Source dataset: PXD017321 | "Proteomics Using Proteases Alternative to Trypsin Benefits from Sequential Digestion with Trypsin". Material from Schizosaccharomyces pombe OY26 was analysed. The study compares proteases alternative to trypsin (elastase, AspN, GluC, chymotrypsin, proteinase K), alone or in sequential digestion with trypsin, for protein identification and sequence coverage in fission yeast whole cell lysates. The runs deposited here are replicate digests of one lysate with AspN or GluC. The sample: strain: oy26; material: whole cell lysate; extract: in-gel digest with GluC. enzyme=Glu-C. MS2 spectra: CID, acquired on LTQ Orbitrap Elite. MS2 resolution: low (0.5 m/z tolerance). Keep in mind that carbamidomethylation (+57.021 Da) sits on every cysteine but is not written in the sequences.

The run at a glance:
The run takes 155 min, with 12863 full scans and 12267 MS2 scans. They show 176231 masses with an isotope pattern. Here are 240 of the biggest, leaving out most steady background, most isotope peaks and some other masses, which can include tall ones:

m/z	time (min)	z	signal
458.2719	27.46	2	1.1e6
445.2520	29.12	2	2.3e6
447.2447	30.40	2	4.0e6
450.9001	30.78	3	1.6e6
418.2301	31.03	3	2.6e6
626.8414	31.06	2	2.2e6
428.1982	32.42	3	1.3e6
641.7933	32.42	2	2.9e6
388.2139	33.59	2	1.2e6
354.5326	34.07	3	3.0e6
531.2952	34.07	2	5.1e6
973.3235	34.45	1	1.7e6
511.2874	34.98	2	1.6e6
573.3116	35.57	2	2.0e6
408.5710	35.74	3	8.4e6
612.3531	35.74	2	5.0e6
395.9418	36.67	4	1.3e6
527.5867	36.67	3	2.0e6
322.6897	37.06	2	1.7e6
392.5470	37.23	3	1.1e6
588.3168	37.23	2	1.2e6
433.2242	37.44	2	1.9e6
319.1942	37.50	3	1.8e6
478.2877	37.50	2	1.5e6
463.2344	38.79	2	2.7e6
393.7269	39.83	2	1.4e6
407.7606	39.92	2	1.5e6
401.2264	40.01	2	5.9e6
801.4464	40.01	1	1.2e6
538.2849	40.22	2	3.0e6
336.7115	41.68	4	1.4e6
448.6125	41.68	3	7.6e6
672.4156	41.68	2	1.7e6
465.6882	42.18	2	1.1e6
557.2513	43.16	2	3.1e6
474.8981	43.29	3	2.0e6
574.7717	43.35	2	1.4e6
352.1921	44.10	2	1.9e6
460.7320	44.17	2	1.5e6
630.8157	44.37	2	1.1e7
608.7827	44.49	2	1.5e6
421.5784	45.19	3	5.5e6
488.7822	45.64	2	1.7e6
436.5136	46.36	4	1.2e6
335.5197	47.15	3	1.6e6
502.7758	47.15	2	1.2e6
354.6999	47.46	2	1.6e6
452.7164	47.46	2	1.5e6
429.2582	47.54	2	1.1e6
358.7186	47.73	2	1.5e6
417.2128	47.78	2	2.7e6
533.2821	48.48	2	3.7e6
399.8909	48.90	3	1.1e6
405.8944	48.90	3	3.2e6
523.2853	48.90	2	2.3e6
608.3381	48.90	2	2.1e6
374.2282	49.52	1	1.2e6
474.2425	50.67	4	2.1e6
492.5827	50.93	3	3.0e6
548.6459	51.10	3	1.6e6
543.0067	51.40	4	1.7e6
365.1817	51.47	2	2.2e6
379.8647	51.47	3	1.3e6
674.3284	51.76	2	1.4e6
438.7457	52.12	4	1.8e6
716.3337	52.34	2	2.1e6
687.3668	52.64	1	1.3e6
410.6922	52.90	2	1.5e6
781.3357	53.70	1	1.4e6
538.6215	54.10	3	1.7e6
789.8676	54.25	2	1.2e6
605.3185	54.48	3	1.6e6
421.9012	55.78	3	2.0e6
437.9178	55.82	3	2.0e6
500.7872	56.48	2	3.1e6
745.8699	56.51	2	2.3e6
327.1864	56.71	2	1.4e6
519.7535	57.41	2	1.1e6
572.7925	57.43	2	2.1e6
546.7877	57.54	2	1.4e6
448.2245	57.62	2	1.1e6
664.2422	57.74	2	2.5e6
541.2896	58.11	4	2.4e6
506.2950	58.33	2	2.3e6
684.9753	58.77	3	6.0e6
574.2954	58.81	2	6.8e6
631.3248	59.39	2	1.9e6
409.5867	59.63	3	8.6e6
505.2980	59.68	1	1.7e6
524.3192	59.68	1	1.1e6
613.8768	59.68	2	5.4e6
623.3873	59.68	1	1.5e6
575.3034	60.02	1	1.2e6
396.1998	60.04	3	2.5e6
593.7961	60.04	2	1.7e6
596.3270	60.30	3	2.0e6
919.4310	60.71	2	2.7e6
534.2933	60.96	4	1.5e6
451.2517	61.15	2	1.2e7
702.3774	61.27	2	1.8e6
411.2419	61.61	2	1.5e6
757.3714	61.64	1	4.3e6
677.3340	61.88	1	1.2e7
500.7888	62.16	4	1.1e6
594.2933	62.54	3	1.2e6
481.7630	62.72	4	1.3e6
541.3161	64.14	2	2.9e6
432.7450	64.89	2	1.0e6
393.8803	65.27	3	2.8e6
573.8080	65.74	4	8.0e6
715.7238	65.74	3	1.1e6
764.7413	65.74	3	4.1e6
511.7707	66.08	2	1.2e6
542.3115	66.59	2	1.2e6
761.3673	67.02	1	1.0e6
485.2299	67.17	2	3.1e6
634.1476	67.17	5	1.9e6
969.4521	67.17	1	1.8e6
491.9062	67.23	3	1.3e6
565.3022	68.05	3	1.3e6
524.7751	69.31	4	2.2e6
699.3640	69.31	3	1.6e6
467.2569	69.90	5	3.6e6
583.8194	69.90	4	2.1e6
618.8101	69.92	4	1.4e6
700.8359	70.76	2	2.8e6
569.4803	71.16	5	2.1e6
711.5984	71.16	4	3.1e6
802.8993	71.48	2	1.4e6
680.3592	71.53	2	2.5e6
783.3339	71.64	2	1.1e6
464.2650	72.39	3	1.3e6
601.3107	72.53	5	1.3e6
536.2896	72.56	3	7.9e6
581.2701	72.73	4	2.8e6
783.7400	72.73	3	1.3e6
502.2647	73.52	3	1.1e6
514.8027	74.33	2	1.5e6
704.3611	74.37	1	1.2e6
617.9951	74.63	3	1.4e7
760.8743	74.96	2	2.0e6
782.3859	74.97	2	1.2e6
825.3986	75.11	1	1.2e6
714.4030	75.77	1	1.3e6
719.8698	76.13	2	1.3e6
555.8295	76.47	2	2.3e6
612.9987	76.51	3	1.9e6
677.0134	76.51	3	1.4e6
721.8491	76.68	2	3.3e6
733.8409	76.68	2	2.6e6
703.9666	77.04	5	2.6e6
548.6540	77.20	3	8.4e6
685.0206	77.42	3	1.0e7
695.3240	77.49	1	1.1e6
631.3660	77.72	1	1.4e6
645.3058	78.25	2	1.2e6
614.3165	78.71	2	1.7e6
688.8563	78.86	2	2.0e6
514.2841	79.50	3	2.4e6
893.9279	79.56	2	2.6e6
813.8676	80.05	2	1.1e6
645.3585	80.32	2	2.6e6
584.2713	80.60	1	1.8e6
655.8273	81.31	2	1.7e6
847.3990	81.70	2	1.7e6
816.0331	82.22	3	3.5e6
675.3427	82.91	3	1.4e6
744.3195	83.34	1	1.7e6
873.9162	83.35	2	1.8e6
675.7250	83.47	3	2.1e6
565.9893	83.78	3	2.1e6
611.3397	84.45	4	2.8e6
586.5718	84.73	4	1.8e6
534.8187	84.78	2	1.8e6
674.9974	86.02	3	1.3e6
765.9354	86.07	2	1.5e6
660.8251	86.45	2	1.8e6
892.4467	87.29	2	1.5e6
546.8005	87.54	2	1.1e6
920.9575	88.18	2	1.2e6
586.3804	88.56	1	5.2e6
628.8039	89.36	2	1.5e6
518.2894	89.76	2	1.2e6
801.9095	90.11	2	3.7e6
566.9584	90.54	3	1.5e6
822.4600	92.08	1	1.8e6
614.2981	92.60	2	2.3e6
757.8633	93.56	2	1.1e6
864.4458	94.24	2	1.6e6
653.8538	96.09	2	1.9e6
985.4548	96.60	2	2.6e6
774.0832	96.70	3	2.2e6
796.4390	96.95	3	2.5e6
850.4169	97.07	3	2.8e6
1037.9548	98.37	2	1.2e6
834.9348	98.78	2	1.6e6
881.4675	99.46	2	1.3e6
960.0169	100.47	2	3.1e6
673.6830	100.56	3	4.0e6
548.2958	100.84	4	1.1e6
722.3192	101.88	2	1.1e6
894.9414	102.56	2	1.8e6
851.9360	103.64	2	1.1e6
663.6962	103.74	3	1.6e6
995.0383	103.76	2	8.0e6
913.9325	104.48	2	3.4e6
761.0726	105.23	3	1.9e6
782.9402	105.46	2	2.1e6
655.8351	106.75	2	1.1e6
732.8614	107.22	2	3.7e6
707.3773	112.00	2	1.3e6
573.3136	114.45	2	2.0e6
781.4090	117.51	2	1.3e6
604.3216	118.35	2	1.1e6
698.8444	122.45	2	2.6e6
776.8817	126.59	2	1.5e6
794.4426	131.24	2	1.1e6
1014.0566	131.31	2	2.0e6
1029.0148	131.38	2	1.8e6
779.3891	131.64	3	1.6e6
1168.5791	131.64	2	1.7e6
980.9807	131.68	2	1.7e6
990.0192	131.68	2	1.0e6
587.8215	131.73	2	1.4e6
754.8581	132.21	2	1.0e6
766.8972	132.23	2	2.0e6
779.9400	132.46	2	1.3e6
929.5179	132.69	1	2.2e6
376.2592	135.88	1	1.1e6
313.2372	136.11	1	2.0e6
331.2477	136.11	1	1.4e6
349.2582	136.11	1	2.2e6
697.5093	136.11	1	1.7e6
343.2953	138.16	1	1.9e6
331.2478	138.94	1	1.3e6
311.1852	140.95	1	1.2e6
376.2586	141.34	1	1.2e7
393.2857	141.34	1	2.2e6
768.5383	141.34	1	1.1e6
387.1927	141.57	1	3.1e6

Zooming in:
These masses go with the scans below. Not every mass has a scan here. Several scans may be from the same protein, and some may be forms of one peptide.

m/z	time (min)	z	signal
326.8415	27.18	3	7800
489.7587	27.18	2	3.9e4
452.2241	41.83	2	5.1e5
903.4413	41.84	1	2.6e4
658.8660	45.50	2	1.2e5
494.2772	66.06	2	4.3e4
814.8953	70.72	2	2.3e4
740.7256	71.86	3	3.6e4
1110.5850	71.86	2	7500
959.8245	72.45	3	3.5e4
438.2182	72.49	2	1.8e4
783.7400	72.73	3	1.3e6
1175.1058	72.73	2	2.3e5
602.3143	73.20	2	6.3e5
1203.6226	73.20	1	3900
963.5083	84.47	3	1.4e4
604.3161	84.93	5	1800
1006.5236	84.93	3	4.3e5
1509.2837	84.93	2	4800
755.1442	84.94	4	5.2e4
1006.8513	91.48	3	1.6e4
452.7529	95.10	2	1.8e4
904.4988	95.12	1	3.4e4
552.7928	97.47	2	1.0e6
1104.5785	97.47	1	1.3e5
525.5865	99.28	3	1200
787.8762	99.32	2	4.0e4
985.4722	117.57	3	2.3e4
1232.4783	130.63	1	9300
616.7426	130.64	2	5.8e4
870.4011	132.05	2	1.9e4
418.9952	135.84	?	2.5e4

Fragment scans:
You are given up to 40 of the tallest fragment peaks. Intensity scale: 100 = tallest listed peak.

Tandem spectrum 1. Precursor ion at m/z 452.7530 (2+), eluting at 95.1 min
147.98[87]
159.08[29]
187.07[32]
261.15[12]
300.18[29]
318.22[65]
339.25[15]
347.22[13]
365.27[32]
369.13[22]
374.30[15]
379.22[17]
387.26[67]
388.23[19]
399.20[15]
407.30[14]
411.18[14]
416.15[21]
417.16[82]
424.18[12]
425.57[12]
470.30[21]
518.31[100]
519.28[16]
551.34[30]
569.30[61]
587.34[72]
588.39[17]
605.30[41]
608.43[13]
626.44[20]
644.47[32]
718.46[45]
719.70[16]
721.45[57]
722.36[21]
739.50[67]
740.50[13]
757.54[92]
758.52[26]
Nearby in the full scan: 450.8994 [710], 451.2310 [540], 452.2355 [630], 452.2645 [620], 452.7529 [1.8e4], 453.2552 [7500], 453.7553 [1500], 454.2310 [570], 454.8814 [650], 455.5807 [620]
Annotated peaks:
| m/z | ion |
|---|---|
| 147.98 | y1 |
| 159.08 | a2 |
| 187.07 | b2 |
| 261.15 | y2 |
| 300.18 | b3 |
| 318.22 | y3 |
| 387.26 | b4 |
| 388.23 | b4 isotope |
| 399.20 | y4-H2O |
| 417.16 | y4 |
| 470.30 | b5-H2O |
| 518.31 | y5 |
| 519.28 | y5 isotope |
| 587.34 | b6 |
| 588.39 | b6 isotope |
| 605.30 | y6 |
| 626.44 | b7-H2O |
| 644.47 | b7 |
| 718.46 | y7 |
| 757.54 | b8 |
| 758.52 | b8 isotope |
Likeliest peptide: SVLSTVGIE 99%
Protein: Large ribosomal subunit protein P2A (rpp201, P08094) (or a close relative)

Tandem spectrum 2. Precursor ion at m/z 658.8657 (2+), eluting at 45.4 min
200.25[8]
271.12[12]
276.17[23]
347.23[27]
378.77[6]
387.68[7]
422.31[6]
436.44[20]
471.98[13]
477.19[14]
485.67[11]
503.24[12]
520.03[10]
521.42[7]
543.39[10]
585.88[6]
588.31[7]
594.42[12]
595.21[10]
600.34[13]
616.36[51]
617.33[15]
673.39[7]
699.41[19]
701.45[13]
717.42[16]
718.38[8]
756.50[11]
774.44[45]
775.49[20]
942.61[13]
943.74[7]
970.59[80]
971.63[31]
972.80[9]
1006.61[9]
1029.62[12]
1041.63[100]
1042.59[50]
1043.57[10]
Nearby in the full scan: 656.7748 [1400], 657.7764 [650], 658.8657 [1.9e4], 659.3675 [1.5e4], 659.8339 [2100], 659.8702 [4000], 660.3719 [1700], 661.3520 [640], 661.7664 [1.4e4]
Annotated peaks: -
Likeliest peptide: unassigned

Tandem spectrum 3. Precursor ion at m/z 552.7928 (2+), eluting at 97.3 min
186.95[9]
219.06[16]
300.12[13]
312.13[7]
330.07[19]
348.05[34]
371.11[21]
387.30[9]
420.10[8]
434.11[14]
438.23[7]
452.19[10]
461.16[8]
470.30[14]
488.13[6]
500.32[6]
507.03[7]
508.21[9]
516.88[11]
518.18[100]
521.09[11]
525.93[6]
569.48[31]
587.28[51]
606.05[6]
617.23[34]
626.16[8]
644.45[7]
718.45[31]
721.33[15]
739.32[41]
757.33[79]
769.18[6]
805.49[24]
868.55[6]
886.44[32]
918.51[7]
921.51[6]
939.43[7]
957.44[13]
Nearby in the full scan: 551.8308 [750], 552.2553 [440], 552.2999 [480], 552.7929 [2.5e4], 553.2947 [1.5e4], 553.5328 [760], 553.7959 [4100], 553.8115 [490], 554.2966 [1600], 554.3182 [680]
Compared with scan 1, the neutral mass is about 200.08 Da heavier. Shared peaks include that scan's b2, b3, b4, b6, b7 and b8. Shifted by that mass: scan 1's y1 to 348.05 (y3 here), y2 to 461.16 (y4 here), y3 to 518.18 (y5 here), y4 to 617.23 (y6 here), y5 to 718.45 (y7 here).
Annotated peaks:
| m/z | ion |
|---|---|
| 186.95 | b2 |
| 219.06 | y2 |
| 300.12 | b3 |
| 330.07 | y3-H2O |
| 348.05 | y3 |
| 387.30 | b4 |
| 461.16 | y4 |
| 470.30 | b5-H2O |
| 488.13 | b5 |
| 518.18 | y5 |
| 587.28 | b6 |
| 617.23 | y6 |
| 644.45 | b7 |
| 718.45 | y7 |
| 739.32 | b8-H2O |
| 757.33 | b8 |
| 805.49 | y8 |
| 868.55 | b9-H2O |
| 886.44 | b9 |
| 918.51 | y9 |
| 939.43 | b10-H2O |
| 957.44 | b10 |
Likeliest peptide: SVLSTVGIEAE 99%
Protein: Large ribosomal subunit protein P2A (rpp201, P08094) (or a close relative)

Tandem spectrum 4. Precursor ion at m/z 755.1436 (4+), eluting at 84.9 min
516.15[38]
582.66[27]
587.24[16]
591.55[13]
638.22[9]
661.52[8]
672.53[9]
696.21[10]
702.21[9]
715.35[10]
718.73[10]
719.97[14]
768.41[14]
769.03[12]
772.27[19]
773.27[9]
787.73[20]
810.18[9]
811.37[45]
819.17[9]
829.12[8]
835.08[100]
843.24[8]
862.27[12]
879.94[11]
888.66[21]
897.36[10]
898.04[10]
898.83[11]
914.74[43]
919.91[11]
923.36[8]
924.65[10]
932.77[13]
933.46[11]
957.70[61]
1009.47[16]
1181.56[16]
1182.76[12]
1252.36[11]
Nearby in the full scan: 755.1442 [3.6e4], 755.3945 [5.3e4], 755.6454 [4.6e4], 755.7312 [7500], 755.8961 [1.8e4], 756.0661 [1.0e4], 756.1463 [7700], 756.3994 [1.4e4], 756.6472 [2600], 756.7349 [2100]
Annotated peaks:
| m/z | ion |
|---|---|
| 516.15 | y5 |
| 587.24 | y6 |
| 591.55 | b12++ |
| 715.35 | y8 |
| 772.27 | y9 |
| 773.27 | y9 isotope |
| 843.24 | y10 |
| 888.66 | b20-H2O++ |
| 897.36 | b20++ or y11-NH3 |
| 933.46 | b21++ |
| 1181.56 | b12 |
| 1182.76 | b12 isotope |
Likeliest peptide: LIAAGNEKLATVPTGGAASAAPAAAAGGAAPAAEE 90%
Protein: Large ribosomal subunit protein P2A (rpp201, P08094)

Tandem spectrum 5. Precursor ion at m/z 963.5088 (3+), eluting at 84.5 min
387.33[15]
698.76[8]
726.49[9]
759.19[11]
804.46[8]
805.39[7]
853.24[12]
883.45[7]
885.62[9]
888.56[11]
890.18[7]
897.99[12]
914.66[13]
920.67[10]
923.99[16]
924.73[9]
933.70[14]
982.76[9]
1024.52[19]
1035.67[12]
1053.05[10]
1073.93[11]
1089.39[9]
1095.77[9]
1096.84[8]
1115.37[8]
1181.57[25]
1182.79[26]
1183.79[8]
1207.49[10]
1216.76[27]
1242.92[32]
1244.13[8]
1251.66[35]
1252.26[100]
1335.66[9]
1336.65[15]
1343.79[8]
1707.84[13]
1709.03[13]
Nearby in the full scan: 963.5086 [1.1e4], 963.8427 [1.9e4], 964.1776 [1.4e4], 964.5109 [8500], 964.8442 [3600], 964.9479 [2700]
Annotated peaks:
| m/z | ion |
|---|---|
| 387.33 | y4 |
| 853.24 | b19-H2O++ |
| 888.56 | b20-H2O++ |
| 923.99 | b21-H2O++ |
| 1024.52 | y13 |
| 1053.05 | b24++ |
| 1095.77 | y14 |
| 1096.84 | y14 isotope |
| 1181.57 | b12 |
| 1242.92 | b30-H2O++ |
| 1251.66 | b30++ |
| 1335.66 | b32++ |
| 1707.84 | y22 |
| 1709.03 | y22 isotope |
Likeliest peptide: LIAAGNEKLATVPTGGAASAAPAAAAGGAAPAAE 60% / something unlisted 40%
Protein: Large ribosomal subunit protein P2A (rpp201, P08094), if the peptide is right

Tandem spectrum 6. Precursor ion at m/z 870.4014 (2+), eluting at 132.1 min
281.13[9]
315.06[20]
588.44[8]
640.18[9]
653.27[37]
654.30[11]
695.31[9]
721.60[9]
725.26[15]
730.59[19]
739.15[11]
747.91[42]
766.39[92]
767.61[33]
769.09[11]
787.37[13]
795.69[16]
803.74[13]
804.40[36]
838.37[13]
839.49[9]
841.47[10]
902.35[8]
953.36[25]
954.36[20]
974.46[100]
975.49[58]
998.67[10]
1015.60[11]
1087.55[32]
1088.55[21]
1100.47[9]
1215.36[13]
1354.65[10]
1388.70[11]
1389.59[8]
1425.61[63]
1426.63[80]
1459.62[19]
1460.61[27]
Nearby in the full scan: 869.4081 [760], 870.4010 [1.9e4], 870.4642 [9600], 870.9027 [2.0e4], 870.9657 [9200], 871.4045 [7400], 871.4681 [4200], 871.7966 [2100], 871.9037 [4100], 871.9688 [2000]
Annotated peaks:
| m/z | ion |
|---|---|
| 281.13 | y2 |
| 315.06 | b3 |
| 640.18 | b6 |
| 725.26 | y7 |
| 787.37 | b7 |
| 838.37 | y8 |
| 839.49 | y8 isotope |
| 902.35 | b8 |
| 953.36 | y9 |
| 1015.60 | b9 |
| 1100.47 | y10 |
| 1215.36 | y11 |
| 1388.70 | b13 |
| 1389.59 | b13 isotope |
| 1425.61 | y13 |
| 1459.62 | b14 |
Likeliest peptide: NSIPLDFDLGNMAAFD 99%
Protein: Ribosome biogenesis regulatory protein homolog (SPBC29A3.16, O59678)

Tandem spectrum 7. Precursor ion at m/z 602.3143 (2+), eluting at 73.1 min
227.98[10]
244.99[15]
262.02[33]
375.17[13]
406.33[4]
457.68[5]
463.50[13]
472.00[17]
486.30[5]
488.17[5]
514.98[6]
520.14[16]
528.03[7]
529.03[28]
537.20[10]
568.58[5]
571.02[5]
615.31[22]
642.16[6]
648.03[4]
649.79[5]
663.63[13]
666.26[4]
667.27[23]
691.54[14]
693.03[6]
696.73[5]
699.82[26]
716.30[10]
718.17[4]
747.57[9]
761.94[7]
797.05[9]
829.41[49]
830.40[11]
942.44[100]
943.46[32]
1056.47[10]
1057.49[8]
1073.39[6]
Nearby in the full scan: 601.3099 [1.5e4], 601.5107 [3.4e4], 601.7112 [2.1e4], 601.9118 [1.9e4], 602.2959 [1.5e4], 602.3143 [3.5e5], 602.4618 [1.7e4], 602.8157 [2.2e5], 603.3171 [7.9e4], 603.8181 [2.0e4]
Annotated peaks:
| m/z | ion |
|---|---|
| 244.99 | y2-NH3 |
| 262.02 | y2 |
| 375.17 | y3 |
| 472.00 | b8++ |
| 486.30 | b4 |
| 488.17 | y4 |
| 529.03 | b9++ |
| 615.31 | b5 |
| 716.30 | b6 |
| 718.17 | y6 |
| 829.41 | b7 |
| 830.40 | b7 isotope |
| 942.44 | b8 |
| 943.46 | b8 isotope |
| 1056.47 | b9 |
| 1057.49 | b9 isotope |
Likeliest peptide: SERIETLINE 99%
Protein: Large ribosomal subunit protein P2A (rpp201, P08094)

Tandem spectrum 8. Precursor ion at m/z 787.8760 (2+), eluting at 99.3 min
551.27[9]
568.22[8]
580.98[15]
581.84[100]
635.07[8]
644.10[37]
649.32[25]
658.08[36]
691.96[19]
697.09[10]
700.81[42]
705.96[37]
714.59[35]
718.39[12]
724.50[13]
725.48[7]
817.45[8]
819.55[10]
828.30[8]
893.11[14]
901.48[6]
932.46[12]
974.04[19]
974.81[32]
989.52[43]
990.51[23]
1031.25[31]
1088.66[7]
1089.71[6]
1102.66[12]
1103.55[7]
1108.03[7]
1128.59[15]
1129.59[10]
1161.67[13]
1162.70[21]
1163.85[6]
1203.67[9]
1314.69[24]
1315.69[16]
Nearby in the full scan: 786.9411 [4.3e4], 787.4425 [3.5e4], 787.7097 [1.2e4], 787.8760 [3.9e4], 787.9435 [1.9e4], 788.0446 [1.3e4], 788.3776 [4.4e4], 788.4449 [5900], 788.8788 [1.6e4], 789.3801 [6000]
Annotated peaks:
| m/z | ion |
|---|---|
| 568.22 | b6-H2O |
| 658.08 | b12++ |
| 714.59 | b13++ |
| 718.39 | y5 |
| 817.45 | y6 |
| 932.46 | y7 |
| 989.52 | y8 |
| 990.51 | y8 isotope |
| 1102.66 | y9 |
| 1103.55 | y9 isotope |
| 1128.59 | b11 |
| 1129.59 | b11 isotope |
| 1203.67 | y10 |
| 1314.69 | b12 |
| 1315.69 | b12 isotope |
Likeliest peptide: ANDATLGDVDRWIE 99%
Protein: Major serine/threonine-protein phosphatase PP2A-2 catalytic subunit (ppa2, P23636)

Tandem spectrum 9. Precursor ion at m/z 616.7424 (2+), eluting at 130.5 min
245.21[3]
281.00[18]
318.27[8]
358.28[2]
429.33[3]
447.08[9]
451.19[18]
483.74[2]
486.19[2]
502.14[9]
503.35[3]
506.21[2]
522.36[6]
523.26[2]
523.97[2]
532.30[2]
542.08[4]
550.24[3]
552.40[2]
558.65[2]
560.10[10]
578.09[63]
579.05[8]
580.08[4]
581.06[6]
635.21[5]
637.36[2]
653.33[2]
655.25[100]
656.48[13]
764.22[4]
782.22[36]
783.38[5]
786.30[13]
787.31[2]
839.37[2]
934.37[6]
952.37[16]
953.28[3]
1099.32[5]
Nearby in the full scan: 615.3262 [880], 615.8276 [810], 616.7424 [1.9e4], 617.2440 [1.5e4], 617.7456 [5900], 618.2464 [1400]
Annotated peaks:
| m/z | ion |
|---|---|
| 281.00 | y2 |
| 447.08 | b4 |
| 451.19 | y4 |
| 560.10 | b5-H2O |
| 578.09 | b5 |
| 579.05 | b5 isotope |
| 635.21 | b6 |
| 637.36 | y6-H2O |
| 655.25 | y6 |
| 764.22 | b7-H2O |
| 782.22 | b7 |
| 783.38 | b7 isotope |
| 786.30 | y7 |
| 787.31 | y7 isotope |
| 839.37 | b8 |
| 934.37 | b9-H2O |
| 952.37 | b9 |
| 953.28 | b9 isotope |
| 1099.32 | b10 |
Likeliest peptide: SDEDMGFGLFD 99%
Protein: Large ribosomal subunit protein P2A (rpp201, P08094) (or a close relative)

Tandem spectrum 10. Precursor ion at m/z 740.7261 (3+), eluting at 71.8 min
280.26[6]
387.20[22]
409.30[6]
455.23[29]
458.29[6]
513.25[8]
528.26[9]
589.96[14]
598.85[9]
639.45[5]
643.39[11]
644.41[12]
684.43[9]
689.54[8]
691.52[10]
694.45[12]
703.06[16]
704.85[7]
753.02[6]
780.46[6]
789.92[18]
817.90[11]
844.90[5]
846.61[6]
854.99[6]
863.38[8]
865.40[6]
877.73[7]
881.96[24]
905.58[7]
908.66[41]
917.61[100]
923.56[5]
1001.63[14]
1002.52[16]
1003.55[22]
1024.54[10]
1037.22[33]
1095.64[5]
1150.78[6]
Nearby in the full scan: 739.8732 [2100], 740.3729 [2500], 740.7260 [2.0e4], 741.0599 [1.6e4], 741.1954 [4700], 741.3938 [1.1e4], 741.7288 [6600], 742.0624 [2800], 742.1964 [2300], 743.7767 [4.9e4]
Annotated peaks:
| m/z | ion |
|---|---|
| 387.20 | y4 |
| 458.29 | y5 |
| 513.25 | b5 |
| 528.26 | b12++ |
| 589.96 | b14-H2O++ |
| 598.85 | b14++ |
| 643.39 | y8 |
| 694.45 | b7-NH3 |
| 780.46 | b19-H2O++ |
| 789.92 | b19++ |
| 817.90 | b20++ |
| 846.61 | b21++ |
| 881.96 | b22++ |
| 908.66 | b23-H2O++ |
| 917.61 | b23++ |
| 1001.63 | b25++ |
| 1024.54 | y13 |
| 1037.22 | b26++ |
| 1095.64 | y14 |
Likeliest peptide: KLATVPTGGAASAAPAAAAGGAAPAAE 90%
Protein: Large ribosomal subunit protein P2A (rpp201, P08094)

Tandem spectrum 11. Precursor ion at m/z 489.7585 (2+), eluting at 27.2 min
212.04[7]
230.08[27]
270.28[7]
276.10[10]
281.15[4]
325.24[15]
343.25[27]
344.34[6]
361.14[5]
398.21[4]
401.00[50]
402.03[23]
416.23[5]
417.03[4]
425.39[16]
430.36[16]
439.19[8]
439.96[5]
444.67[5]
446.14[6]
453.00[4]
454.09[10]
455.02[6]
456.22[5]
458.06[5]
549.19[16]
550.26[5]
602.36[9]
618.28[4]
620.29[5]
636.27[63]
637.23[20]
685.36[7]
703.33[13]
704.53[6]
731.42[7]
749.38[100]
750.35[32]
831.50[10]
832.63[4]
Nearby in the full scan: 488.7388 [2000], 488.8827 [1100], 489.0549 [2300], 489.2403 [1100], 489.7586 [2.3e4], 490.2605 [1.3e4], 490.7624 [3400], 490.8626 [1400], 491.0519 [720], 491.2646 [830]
Annotated peaks:
| m/z | ion |
|---|---|
| 212.04 | b2-H2O |
| 230.08 | b2 |
| 276.10 | y2 |
| 325.24 | b3-H2O |
| 343.25 | b3 |
| 430.36 | b4 or y8-H2O++ |
| 439.19 | y8++ |
| 549.19 | y5 |
| 550.26 | y5 isotope |
| 618.28 | y6-H2O |
| 636.27 | y6 |
| 637.23 | y6 isotope |
| 685.36 | b7-H2O |
| 703.33 | b7 |
| 704.53 | b7 isotope |
| 731.42 | y7-H2O |
| 749.38 | y7 |
| 750.35 | y7 isotope |
| 831.50 | b8 |
| 832.63 | b8 isotope |
Likeliest peptide: TKLSGSEKE 99%
Protein: Ribosome biogenesis regulatory protein homolog (SPBC29A3.16, O59678)

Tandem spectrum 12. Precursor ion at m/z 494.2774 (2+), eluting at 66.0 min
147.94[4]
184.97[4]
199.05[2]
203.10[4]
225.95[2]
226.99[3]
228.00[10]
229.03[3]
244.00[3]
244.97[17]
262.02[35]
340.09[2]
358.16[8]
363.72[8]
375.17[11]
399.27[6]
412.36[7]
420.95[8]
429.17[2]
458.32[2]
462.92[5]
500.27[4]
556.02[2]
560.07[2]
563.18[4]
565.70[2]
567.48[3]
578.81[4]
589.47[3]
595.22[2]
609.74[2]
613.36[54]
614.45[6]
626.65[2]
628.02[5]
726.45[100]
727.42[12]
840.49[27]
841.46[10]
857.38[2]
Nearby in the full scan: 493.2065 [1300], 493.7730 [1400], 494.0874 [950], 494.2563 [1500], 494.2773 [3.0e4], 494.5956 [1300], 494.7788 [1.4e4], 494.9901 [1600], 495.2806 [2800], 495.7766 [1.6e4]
Against scan 7, the neutral mass is about 216.07 Da lighter. The peaks in common include that scan's y2 and y3. Shifted by that mass, divided by the ion's charge: that scan's b5 to 399.27 (b3 here), b6 to 500.27 (b4 here), b7 to 613.36 (b5 here), b8 to 726.45 (b6 here), b8++ to 363.72 (b6++ here).
Annotated peaks:
| m/z | ion |
|---|---|
| 147.94 | y1 |
| 244.00 | y2-H2O |
| 244.97 | y2-NH3 |
| 262.02 | y2 |
| 358.16 | y3-NH3 |
| 363.72 | b6++ |
| 375.17 | y3 |
| 399.27 | b3 |
| 500.27 | b4 |
| 613.36 | b5 |
| 614.45 | b5 isotope |
| 726.45 | b6 |
| 727.42 | b6 isotope |
| 840.49 | b7 |
| 841.46 | b7 isotope |
Likeliest peptide: RIETLINE 99%
Protein: Large ribosomal subunit protein P2A (rpp201, P08094)

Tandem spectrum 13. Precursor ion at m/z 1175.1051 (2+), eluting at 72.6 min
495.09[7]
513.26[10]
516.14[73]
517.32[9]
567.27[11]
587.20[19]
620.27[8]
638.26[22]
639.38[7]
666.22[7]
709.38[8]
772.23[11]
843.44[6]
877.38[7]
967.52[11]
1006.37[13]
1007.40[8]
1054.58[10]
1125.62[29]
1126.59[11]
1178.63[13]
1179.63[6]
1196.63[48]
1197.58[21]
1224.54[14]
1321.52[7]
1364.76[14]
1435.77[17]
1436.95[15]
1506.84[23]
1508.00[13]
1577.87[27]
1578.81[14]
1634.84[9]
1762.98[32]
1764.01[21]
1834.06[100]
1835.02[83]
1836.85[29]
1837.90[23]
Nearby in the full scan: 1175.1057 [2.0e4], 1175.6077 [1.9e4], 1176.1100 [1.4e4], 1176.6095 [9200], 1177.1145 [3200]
Compared with scan 10, the neutral mass is about 129.04 Da heavier. Shared peaks include that scan's b5. Moved by the same mass: scan 10's y4 to 516.14 (y5 here), y5 to 587.20 (y6 here), y8 to 772.23 (y9 here), y14 to 1224.54 (y15 here).
Annotated peaks:
| m/z | ion |
|---|---|
| 513.26 | b5 |
| 516.14 | y5 |
| 517.32 | y5 isotope |
| 587.20 | y6 |
| 709.38 | b17-H2O++ |
| 772.23 | y9 |
| 843.44 | y10 |
| 967.52 | b11 |
| 1054.58 | b12 |
| 1125.62 | b13 |
| 1126.59 | b13 isotope |
| 1178.63 | b14-H2O |
| 1196.63 | b14 |
| 1197.58 | b14 isotope |
| 1224.54 | y15 |
| 1364.76 | b16 |
| 1435.77 | b17 |
| 1436.95 | b17 isotope |
| 1506.84 | b18 |
| 1508.00 | b18 isotope |
| 1577.87 | b19 |
| 1578.81 | b19 isotope |
| 1634.84 | b20 |
| 1762.98 | b22 |
| 1764.01 | b22 isotope |
| 1834.06 | b23 |
| 1835.02 | b23 isotope |
| 1836.85 | y23 |
| 1837.90 | y23 isotope |
Likeliest peptide: KLATVPTGGAASAAPAAAAGGAAPAAEE 90%
Protein: Large ribosomal subunit protein P2A (rpp201, P08094)

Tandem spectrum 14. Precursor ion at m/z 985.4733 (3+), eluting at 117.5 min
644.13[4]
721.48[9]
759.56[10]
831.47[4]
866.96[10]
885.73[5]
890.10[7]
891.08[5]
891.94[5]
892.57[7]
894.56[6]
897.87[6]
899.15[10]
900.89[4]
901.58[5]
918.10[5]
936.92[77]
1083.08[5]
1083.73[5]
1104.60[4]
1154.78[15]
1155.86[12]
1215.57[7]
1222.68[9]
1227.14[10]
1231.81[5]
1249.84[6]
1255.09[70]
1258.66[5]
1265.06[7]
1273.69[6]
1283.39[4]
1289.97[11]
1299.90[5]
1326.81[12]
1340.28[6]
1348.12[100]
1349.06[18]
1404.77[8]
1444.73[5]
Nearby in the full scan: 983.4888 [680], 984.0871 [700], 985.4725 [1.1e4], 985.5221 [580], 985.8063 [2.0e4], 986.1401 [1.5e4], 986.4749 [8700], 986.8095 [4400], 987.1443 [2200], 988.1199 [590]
Annotated peaks:
| m/z | ion |
|---|---|
| 891.94 | y16-H2O++ |
| 900.89 | y16++ |
| 936.92 | y17++ |
| 1154.78 | b11 |
| 1155.86 | b11 isotope |
| 1255.09 | b24++ |
| 1348.12 | b25++ |
Likeliest peptide: [+42.0106]-SIDPANDSKLAPEANDATLGDVDRWIE 45% / something unlisted 55%
Protein: Major serine/threonine-protein phosphatase PP2A-2 catalytic subunit (ppa2, P23636), if the peptide is right

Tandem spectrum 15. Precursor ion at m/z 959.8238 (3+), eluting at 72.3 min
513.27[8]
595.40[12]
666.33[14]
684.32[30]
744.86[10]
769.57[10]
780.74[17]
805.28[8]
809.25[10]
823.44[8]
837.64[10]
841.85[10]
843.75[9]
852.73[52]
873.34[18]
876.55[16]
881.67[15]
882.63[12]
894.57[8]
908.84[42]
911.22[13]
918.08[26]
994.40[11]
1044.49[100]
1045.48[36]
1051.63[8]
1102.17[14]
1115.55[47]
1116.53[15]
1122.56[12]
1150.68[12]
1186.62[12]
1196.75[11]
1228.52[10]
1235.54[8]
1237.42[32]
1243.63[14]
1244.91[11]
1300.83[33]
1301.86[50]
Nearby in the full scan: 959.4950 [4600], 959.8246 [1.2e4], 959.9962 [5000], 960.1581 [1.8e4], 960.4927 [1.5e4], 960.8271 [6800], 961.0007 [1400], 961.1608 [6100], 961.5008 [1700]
Relative to scan 13, this peptide measures about 528.25 Da heavier. Recurring here: that scan's b5 and b14. Moved by the same mass: scan 13's y5 to 1044.49 (y10 here), y6 to 1115.55 (y11 here), y9 to 1300.83 (y14 here).
Annotated peaks:
| m/z | ion |
|---|---|
| 513.27 | b5 |
| 805.28 | y7 |
| 837.64 | b21-H2O++ |
| 841.85 | y19++ |
| 876.55 | y8 |
| 1044.49 | y10 |
| 1045.48 | y10 isotope |
| 1115.55 | y11 |
| 1116.53 | y11 isotope |
| 1186.62 | y12 |
| 1196.75 | b14 |
| 1237.42 | b30++ |
| 1243.63 | y13 |
| 1300.83 | y14 |
Likeliest peptide: KLATVPTGGAASAAPAAAAGGAAPAAEEAAKEE 90%
Protein: Large ribosomal subunit protein P2A (rpp201, P08094)

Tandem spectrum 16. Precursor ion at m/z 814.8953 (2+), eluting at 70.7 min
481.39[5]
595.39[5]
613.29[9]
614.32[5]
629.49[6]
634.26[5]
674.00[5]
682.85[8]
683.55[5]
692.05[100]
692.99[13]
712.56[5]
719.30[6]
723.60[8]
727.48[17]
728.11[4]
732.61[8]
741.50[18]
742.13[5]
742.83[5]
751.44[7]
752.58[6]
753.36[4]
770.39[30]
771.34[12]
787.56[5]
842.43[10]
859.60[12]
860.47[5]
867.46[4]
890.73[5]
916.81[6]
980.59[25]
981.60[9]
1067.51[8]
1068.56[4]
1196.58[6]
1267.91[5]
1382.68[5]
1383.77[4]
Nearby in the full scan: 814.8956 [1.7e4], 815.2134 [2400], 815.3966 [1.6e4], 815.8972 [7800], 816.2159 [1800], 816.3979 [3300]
Annotated peaks:
| m/z | ion |
|---|---|
| 481.39 | b4 |
| 613.29 | a5 |
| 692.05 | b12++ |
| 741.50 | b13++ |
| 770.39 | b6 |
| 771.34 | b6 isotope |
| 859.60 | y8 |
| 860.47 | y8 isotope |
| 867.46 | b7 |
| 980.59 | b8 |
| 981.60 | b8 isotope |
| 1067.51 | b9 |
| 1068.56 | b9 isotope |
| 1196.58 | b10 |
| 1382.68 | b12 |
| 1383.77 | b12 isotope |
Likeliest peptide: [-17.0265]-QLKKCEPLSEADVE 99%
Protein: Major serine/threonine-protein phosphatase PP2A-2 catalytic subunit (ppa2, P23636)

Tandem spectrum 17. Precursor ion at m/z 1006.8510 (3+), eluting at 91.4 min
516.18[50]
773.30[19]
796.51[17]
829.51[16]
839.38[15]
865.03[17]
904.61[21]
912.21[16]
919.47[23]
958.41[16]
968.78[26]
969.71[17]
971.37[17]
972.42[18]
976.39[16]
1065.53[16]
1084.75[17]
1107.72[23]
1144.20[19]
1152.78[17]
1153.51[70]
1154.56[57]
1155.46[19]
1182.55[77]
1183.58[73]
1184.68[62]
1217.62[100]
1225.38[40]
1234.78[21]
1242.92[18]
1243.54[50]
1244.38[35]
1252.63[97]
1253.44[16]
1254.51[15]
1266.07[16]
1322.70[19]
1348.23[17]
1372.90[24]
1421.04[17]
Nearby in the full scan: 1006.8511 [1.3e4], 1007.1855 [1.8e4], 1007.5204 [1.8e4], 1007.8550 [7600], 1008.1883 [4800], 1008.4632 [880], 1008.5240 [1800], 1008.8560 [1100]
Annotated peaks:
| m/z | ion |
|---|---|
| 516.18 | y5 |
| 1065.53 | b11-H2O |
| 1152.78 | b27++ |
| 1153.51 | y14 |
| 1154.56 | y14 isotope |
| 1182.55 | b12 |
| 1183.58 | b12 isotope |
| 1252.63 | b30++ |
Likeliest peptide: LIAAGN[+0.9840]EKLATVPTGGAASAAPAAAAGGAAPAAEE 45% / something unlisted 55%
Protein: Large ribosomal subunit protein P2A (rpp201, P08094), if the peptide is right

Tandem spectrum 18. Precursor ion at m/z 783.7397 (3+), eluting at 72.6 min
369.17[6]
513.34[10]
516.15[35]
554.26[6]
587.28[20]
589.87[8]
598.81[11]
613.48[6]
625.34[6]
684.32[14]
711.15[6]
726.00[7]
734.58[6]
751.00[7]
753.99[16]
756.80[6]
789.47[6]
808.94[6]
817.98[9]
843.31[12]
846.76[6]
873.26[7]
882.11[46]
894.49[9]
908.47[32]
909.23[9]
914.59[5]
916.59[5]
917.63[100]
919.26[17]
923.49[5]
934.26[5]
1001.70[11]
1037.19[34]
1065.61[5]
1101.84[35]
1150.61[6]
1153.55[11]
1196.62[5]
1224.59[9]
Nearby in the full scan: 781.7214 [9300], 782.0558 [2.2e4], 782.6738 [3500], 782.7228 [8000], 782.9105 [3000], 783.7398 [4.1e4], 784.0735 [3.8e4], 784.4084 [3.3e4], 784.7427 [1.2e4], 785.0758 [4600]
The same neutral mass as scan 13, at another charge and at about the same time. The peaks in common include scan 13's b5, b14, y5, y6, y10 and y15.
Annotated peaks:
| m/z | ion |
|---|---|
| 513.34 | b5 |
| 516.15 | y5 |
| 587.28 | y6 |
| 589.87 | b14-H2O++ |
| 598.81 | b14++ |
| 753.99 | b18++ |
| 789.47 | b19++ |
| 808.94 | b20-H2O++ |
| 817.98 | b20++ |
| 843.31 | y10 |
| 846.76 | b21++ |
| 882.11 | b22++ |
| 908.47 | b23-H2O++ |
| 917.63 | b23++ |
| 1001.70 | b25++ |
| 1037.19 | b26++ |
| 1101.84 | b27++ |
| 1153.55 | y14 |
| 1196.62 | b14 |
| 1224.59 | y15 |
Likeliest peptide: KLATVPTGGAASAAPAAAAGGAAPAAEE 99%
Protein: Large ribosomal subunit protein P2A (rpp201, P08094)

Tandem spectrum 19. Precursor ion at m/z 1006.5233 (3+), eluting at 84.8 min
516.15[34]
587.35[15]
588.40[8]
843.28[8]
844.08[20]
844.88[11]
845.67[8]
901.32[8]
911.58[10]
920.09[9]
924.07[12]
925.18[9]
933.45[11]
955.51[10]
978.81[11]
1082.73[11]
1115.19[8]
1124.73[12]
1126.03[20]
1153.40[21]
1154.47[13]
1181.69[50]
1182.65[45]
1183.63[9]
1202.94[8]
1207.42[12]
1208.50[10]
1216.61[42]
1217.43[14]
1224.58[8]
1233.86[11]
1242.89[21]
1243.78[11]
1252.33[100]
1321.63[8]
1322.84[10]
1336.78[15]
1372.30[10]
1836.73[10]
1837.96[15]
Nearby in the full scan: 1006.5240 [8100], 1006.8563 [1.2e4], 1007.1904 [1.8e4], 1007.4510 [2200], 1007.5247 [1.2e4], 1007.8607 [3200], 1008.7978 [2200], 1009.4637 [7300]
The same neutral mass as scan 4, in a different charge state and at about the same time. Recurring here: that scan's b12, b21++, y5, y6 and y10.
Annotated peaks:
| m/z | ion |
|---|---|
| 516.15 | y5 |
| 587.35 | y6 |
| 843.28 | y10 |
| 924.07 | b21-H2O++ |
| 933.45 | b21++ |
| 1082.73 | b11 |
| 1153.40 | y14 |
| 1154.47 | y14 isotope |
| 1181.69 | b12 |
| 1182.65 | b12 isotope |
| 1216.61 | b29++ |
| 1224.58 | y15 |
| 1242.89 | b30-H2O++ |
| 1836.73 | y23 |
Likeliest peptide: LIAAGNEKLATVPTGGAASAAPAAAAGGAAPAAEE 60% / something unlisted 40%
Protein: Large ribosomal subunit protein P2A (rpp201, P08094), if the peptide is right

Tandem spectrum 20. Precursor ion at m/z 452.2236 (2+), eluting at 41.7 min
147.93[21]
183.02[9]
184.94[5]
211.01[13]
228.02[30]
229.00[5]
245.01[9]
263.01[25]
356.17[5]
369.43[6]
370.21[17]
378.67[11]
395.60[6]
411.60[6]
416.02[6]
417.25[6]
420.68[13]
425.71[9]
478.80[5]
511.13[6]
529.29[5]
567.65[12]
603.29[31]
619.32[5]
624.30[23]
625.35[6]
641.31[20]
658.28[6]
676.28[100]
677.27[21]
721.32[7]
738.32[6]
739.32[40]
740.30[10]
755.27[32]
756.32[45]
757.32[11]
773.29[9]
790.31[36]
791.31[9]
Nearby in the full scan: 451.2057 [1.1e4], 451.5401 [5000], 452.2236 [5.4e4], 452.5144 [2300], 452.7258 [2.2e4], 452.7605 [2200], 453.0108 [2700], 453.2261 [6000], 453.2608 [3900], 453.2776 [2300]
Annotated peaks:
| m/z | ion |
|---|---|
| 147.93 | y1 |
| 211.01 | b2-NH3 |
| 228.02 | b2 |
| 245.01 | y2-H2O |
| 263.01 | y2 |
| 378.67 | b7++ |
| 395.60 | y7++ |
| 511.13 | b5-NH3 |
| 619.32 | y5 |
| 624.30 | b6-NH3 |
| 625.35 | b6-NH3 isotope |
| 641.31 | b6 |
| 658.28 | y6-H2O |
| 676.28 | y6 |
| 677.27 | y6 isotope |
| 738.32 | b7-H2O |
| 739.32 | b7-NH3 |
| 740.30 | b7-NH3 isotope |
| 756.32 | b7 |
| 757.32 | b7 isotope |
| 773.29 | y7-NH3 |
| 790.31 | y7 |
| 791.31 | y7 isotope |
Likeliest peptide: LNGKDIDE 99%
Protein: Large ribosomal subunit protein P2A (rpp201, P08094)

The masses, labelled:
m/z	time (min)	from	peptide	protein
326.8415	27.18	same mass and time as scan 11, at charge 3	TKLSGSEKE	SPBC29A3.16
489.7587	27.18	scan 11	TKLSGSEKE	SPBC29A3.16
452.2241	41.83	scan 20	LNGKDIDE	rpp201
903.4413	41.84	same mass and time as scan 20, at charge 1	LNGKDIDE	rpp201
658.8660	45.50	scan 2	unknown	-
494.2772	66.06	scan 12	RIETLINE	rpp201
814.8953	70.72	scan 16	[-17.0265]-QLKKCEPLSEADVE	ppa2
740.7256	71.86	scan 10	KLATVPTGGAASAAPAAAAGGAAPAAE	rpp201
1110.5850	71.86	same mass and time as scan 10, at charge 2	KLATVPTGGAASAAPAAAAGGAAPAAE	rpp201
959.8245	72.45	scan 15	KLATVPTGGAASAAPAAAAGGAAPAAEEAAKEE	rpp201
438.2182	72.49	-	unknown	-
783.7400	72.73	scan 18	KLATVPTGGAASAAPAAAAGGAAPAAEE	rpp201
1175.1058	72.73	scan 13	KLATVPTGGAASAAPAAAAGGAAPAAEE	rpp201
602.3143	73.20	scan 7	SERIETLINE	rpp201
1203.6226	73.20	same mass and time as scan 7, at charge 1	SERIETLINE	rpp201
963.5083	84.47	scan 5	LIAAGNEKLATVPTGGAASAAPAAAAGGAAPAAE (uncertain)	rpp201, if the peptide is right
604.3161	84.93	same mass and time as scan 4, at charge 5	LIAAGNEKLATVPTGGAASAAPAAAAGGAAPAAEE	rpp201
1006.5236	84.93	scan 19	LIAAGNEKLATVPTGGAASAAPAAAAGGAAPAAEE (uncertain)	rpp201, if the peptide is right
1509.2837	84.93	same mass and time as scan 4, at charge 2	LIAAGNEKLATVPTGGAASAAPAAAAGGAAPAAEE	rpp201
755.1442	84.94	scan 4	LIAAGNEKLATVPTGGAASAAPAAAAGGAAPAAEE	rpp201
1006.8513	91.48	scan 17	LIAAGN[+0.9840]EKLATVPTGGAASAAPAAAAGGAAPAAEE (only a guess)	rpp201, if the peptide is right
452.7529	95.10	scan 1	SVLSTVGIE	rpp201 (or a close relative)
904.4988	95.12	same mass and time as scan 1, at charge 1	SVLSTVGIE	rpp201 (or a close relative)
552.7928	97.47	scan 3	SVLSTVGIEAE	rpp201 (or a close relative)
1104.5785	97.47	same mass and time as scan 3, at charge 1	SVLSTVGIEAE	rpp201 (or a close relative)
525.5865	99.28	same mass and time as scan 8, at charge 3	ANDATLGDVDRWIE	ppa2
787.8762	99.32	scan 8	ANDATLGDVDRWIE	ppa2
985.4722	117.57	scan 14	[+42.0106]-SIDPANDSKLAPEANDATLGDVDRWIE (only a guess)	ppa2, if the peptide is right
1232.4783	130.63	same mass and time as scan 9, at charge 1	SDEDMGFGLFD	rpp201 (or a close relative)
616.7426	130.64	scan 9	SDEDMGFGLFD	rpp201 (or a close relative)
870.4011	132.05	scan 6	NSIPLDFDLGNMAAFD	SPBC29A3.16
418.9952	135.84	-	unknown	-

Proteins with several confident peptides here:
- Scans 1, 3, 4, 7, 9, 10, 12, 13, 15, 18 and 20: 10 peptides of Large ribosomal subunit protein P2A (rpp201, P08094). These scans cover residues 25-93 and 100-110 of its 110 residues. 3 of the peptides could also come from a close relative. Scans 5, 17 and 19 may belong here too.
- Scans 6 and 11: 2 peptides of Ribosome biogenesis regulatory protein homolog (SPBC29A3.16, O59678). These scans cover residues 7-22 and 29-37 of its 166 residues.
- Scans 8 and 16: 2 peptides of Major serine/threonine-protein phosphatase PP2A-2 catalytic subunit (ppa2, P23636). These scans cover residues 15-42 of its 322 residues. Scan 14 may belong here too.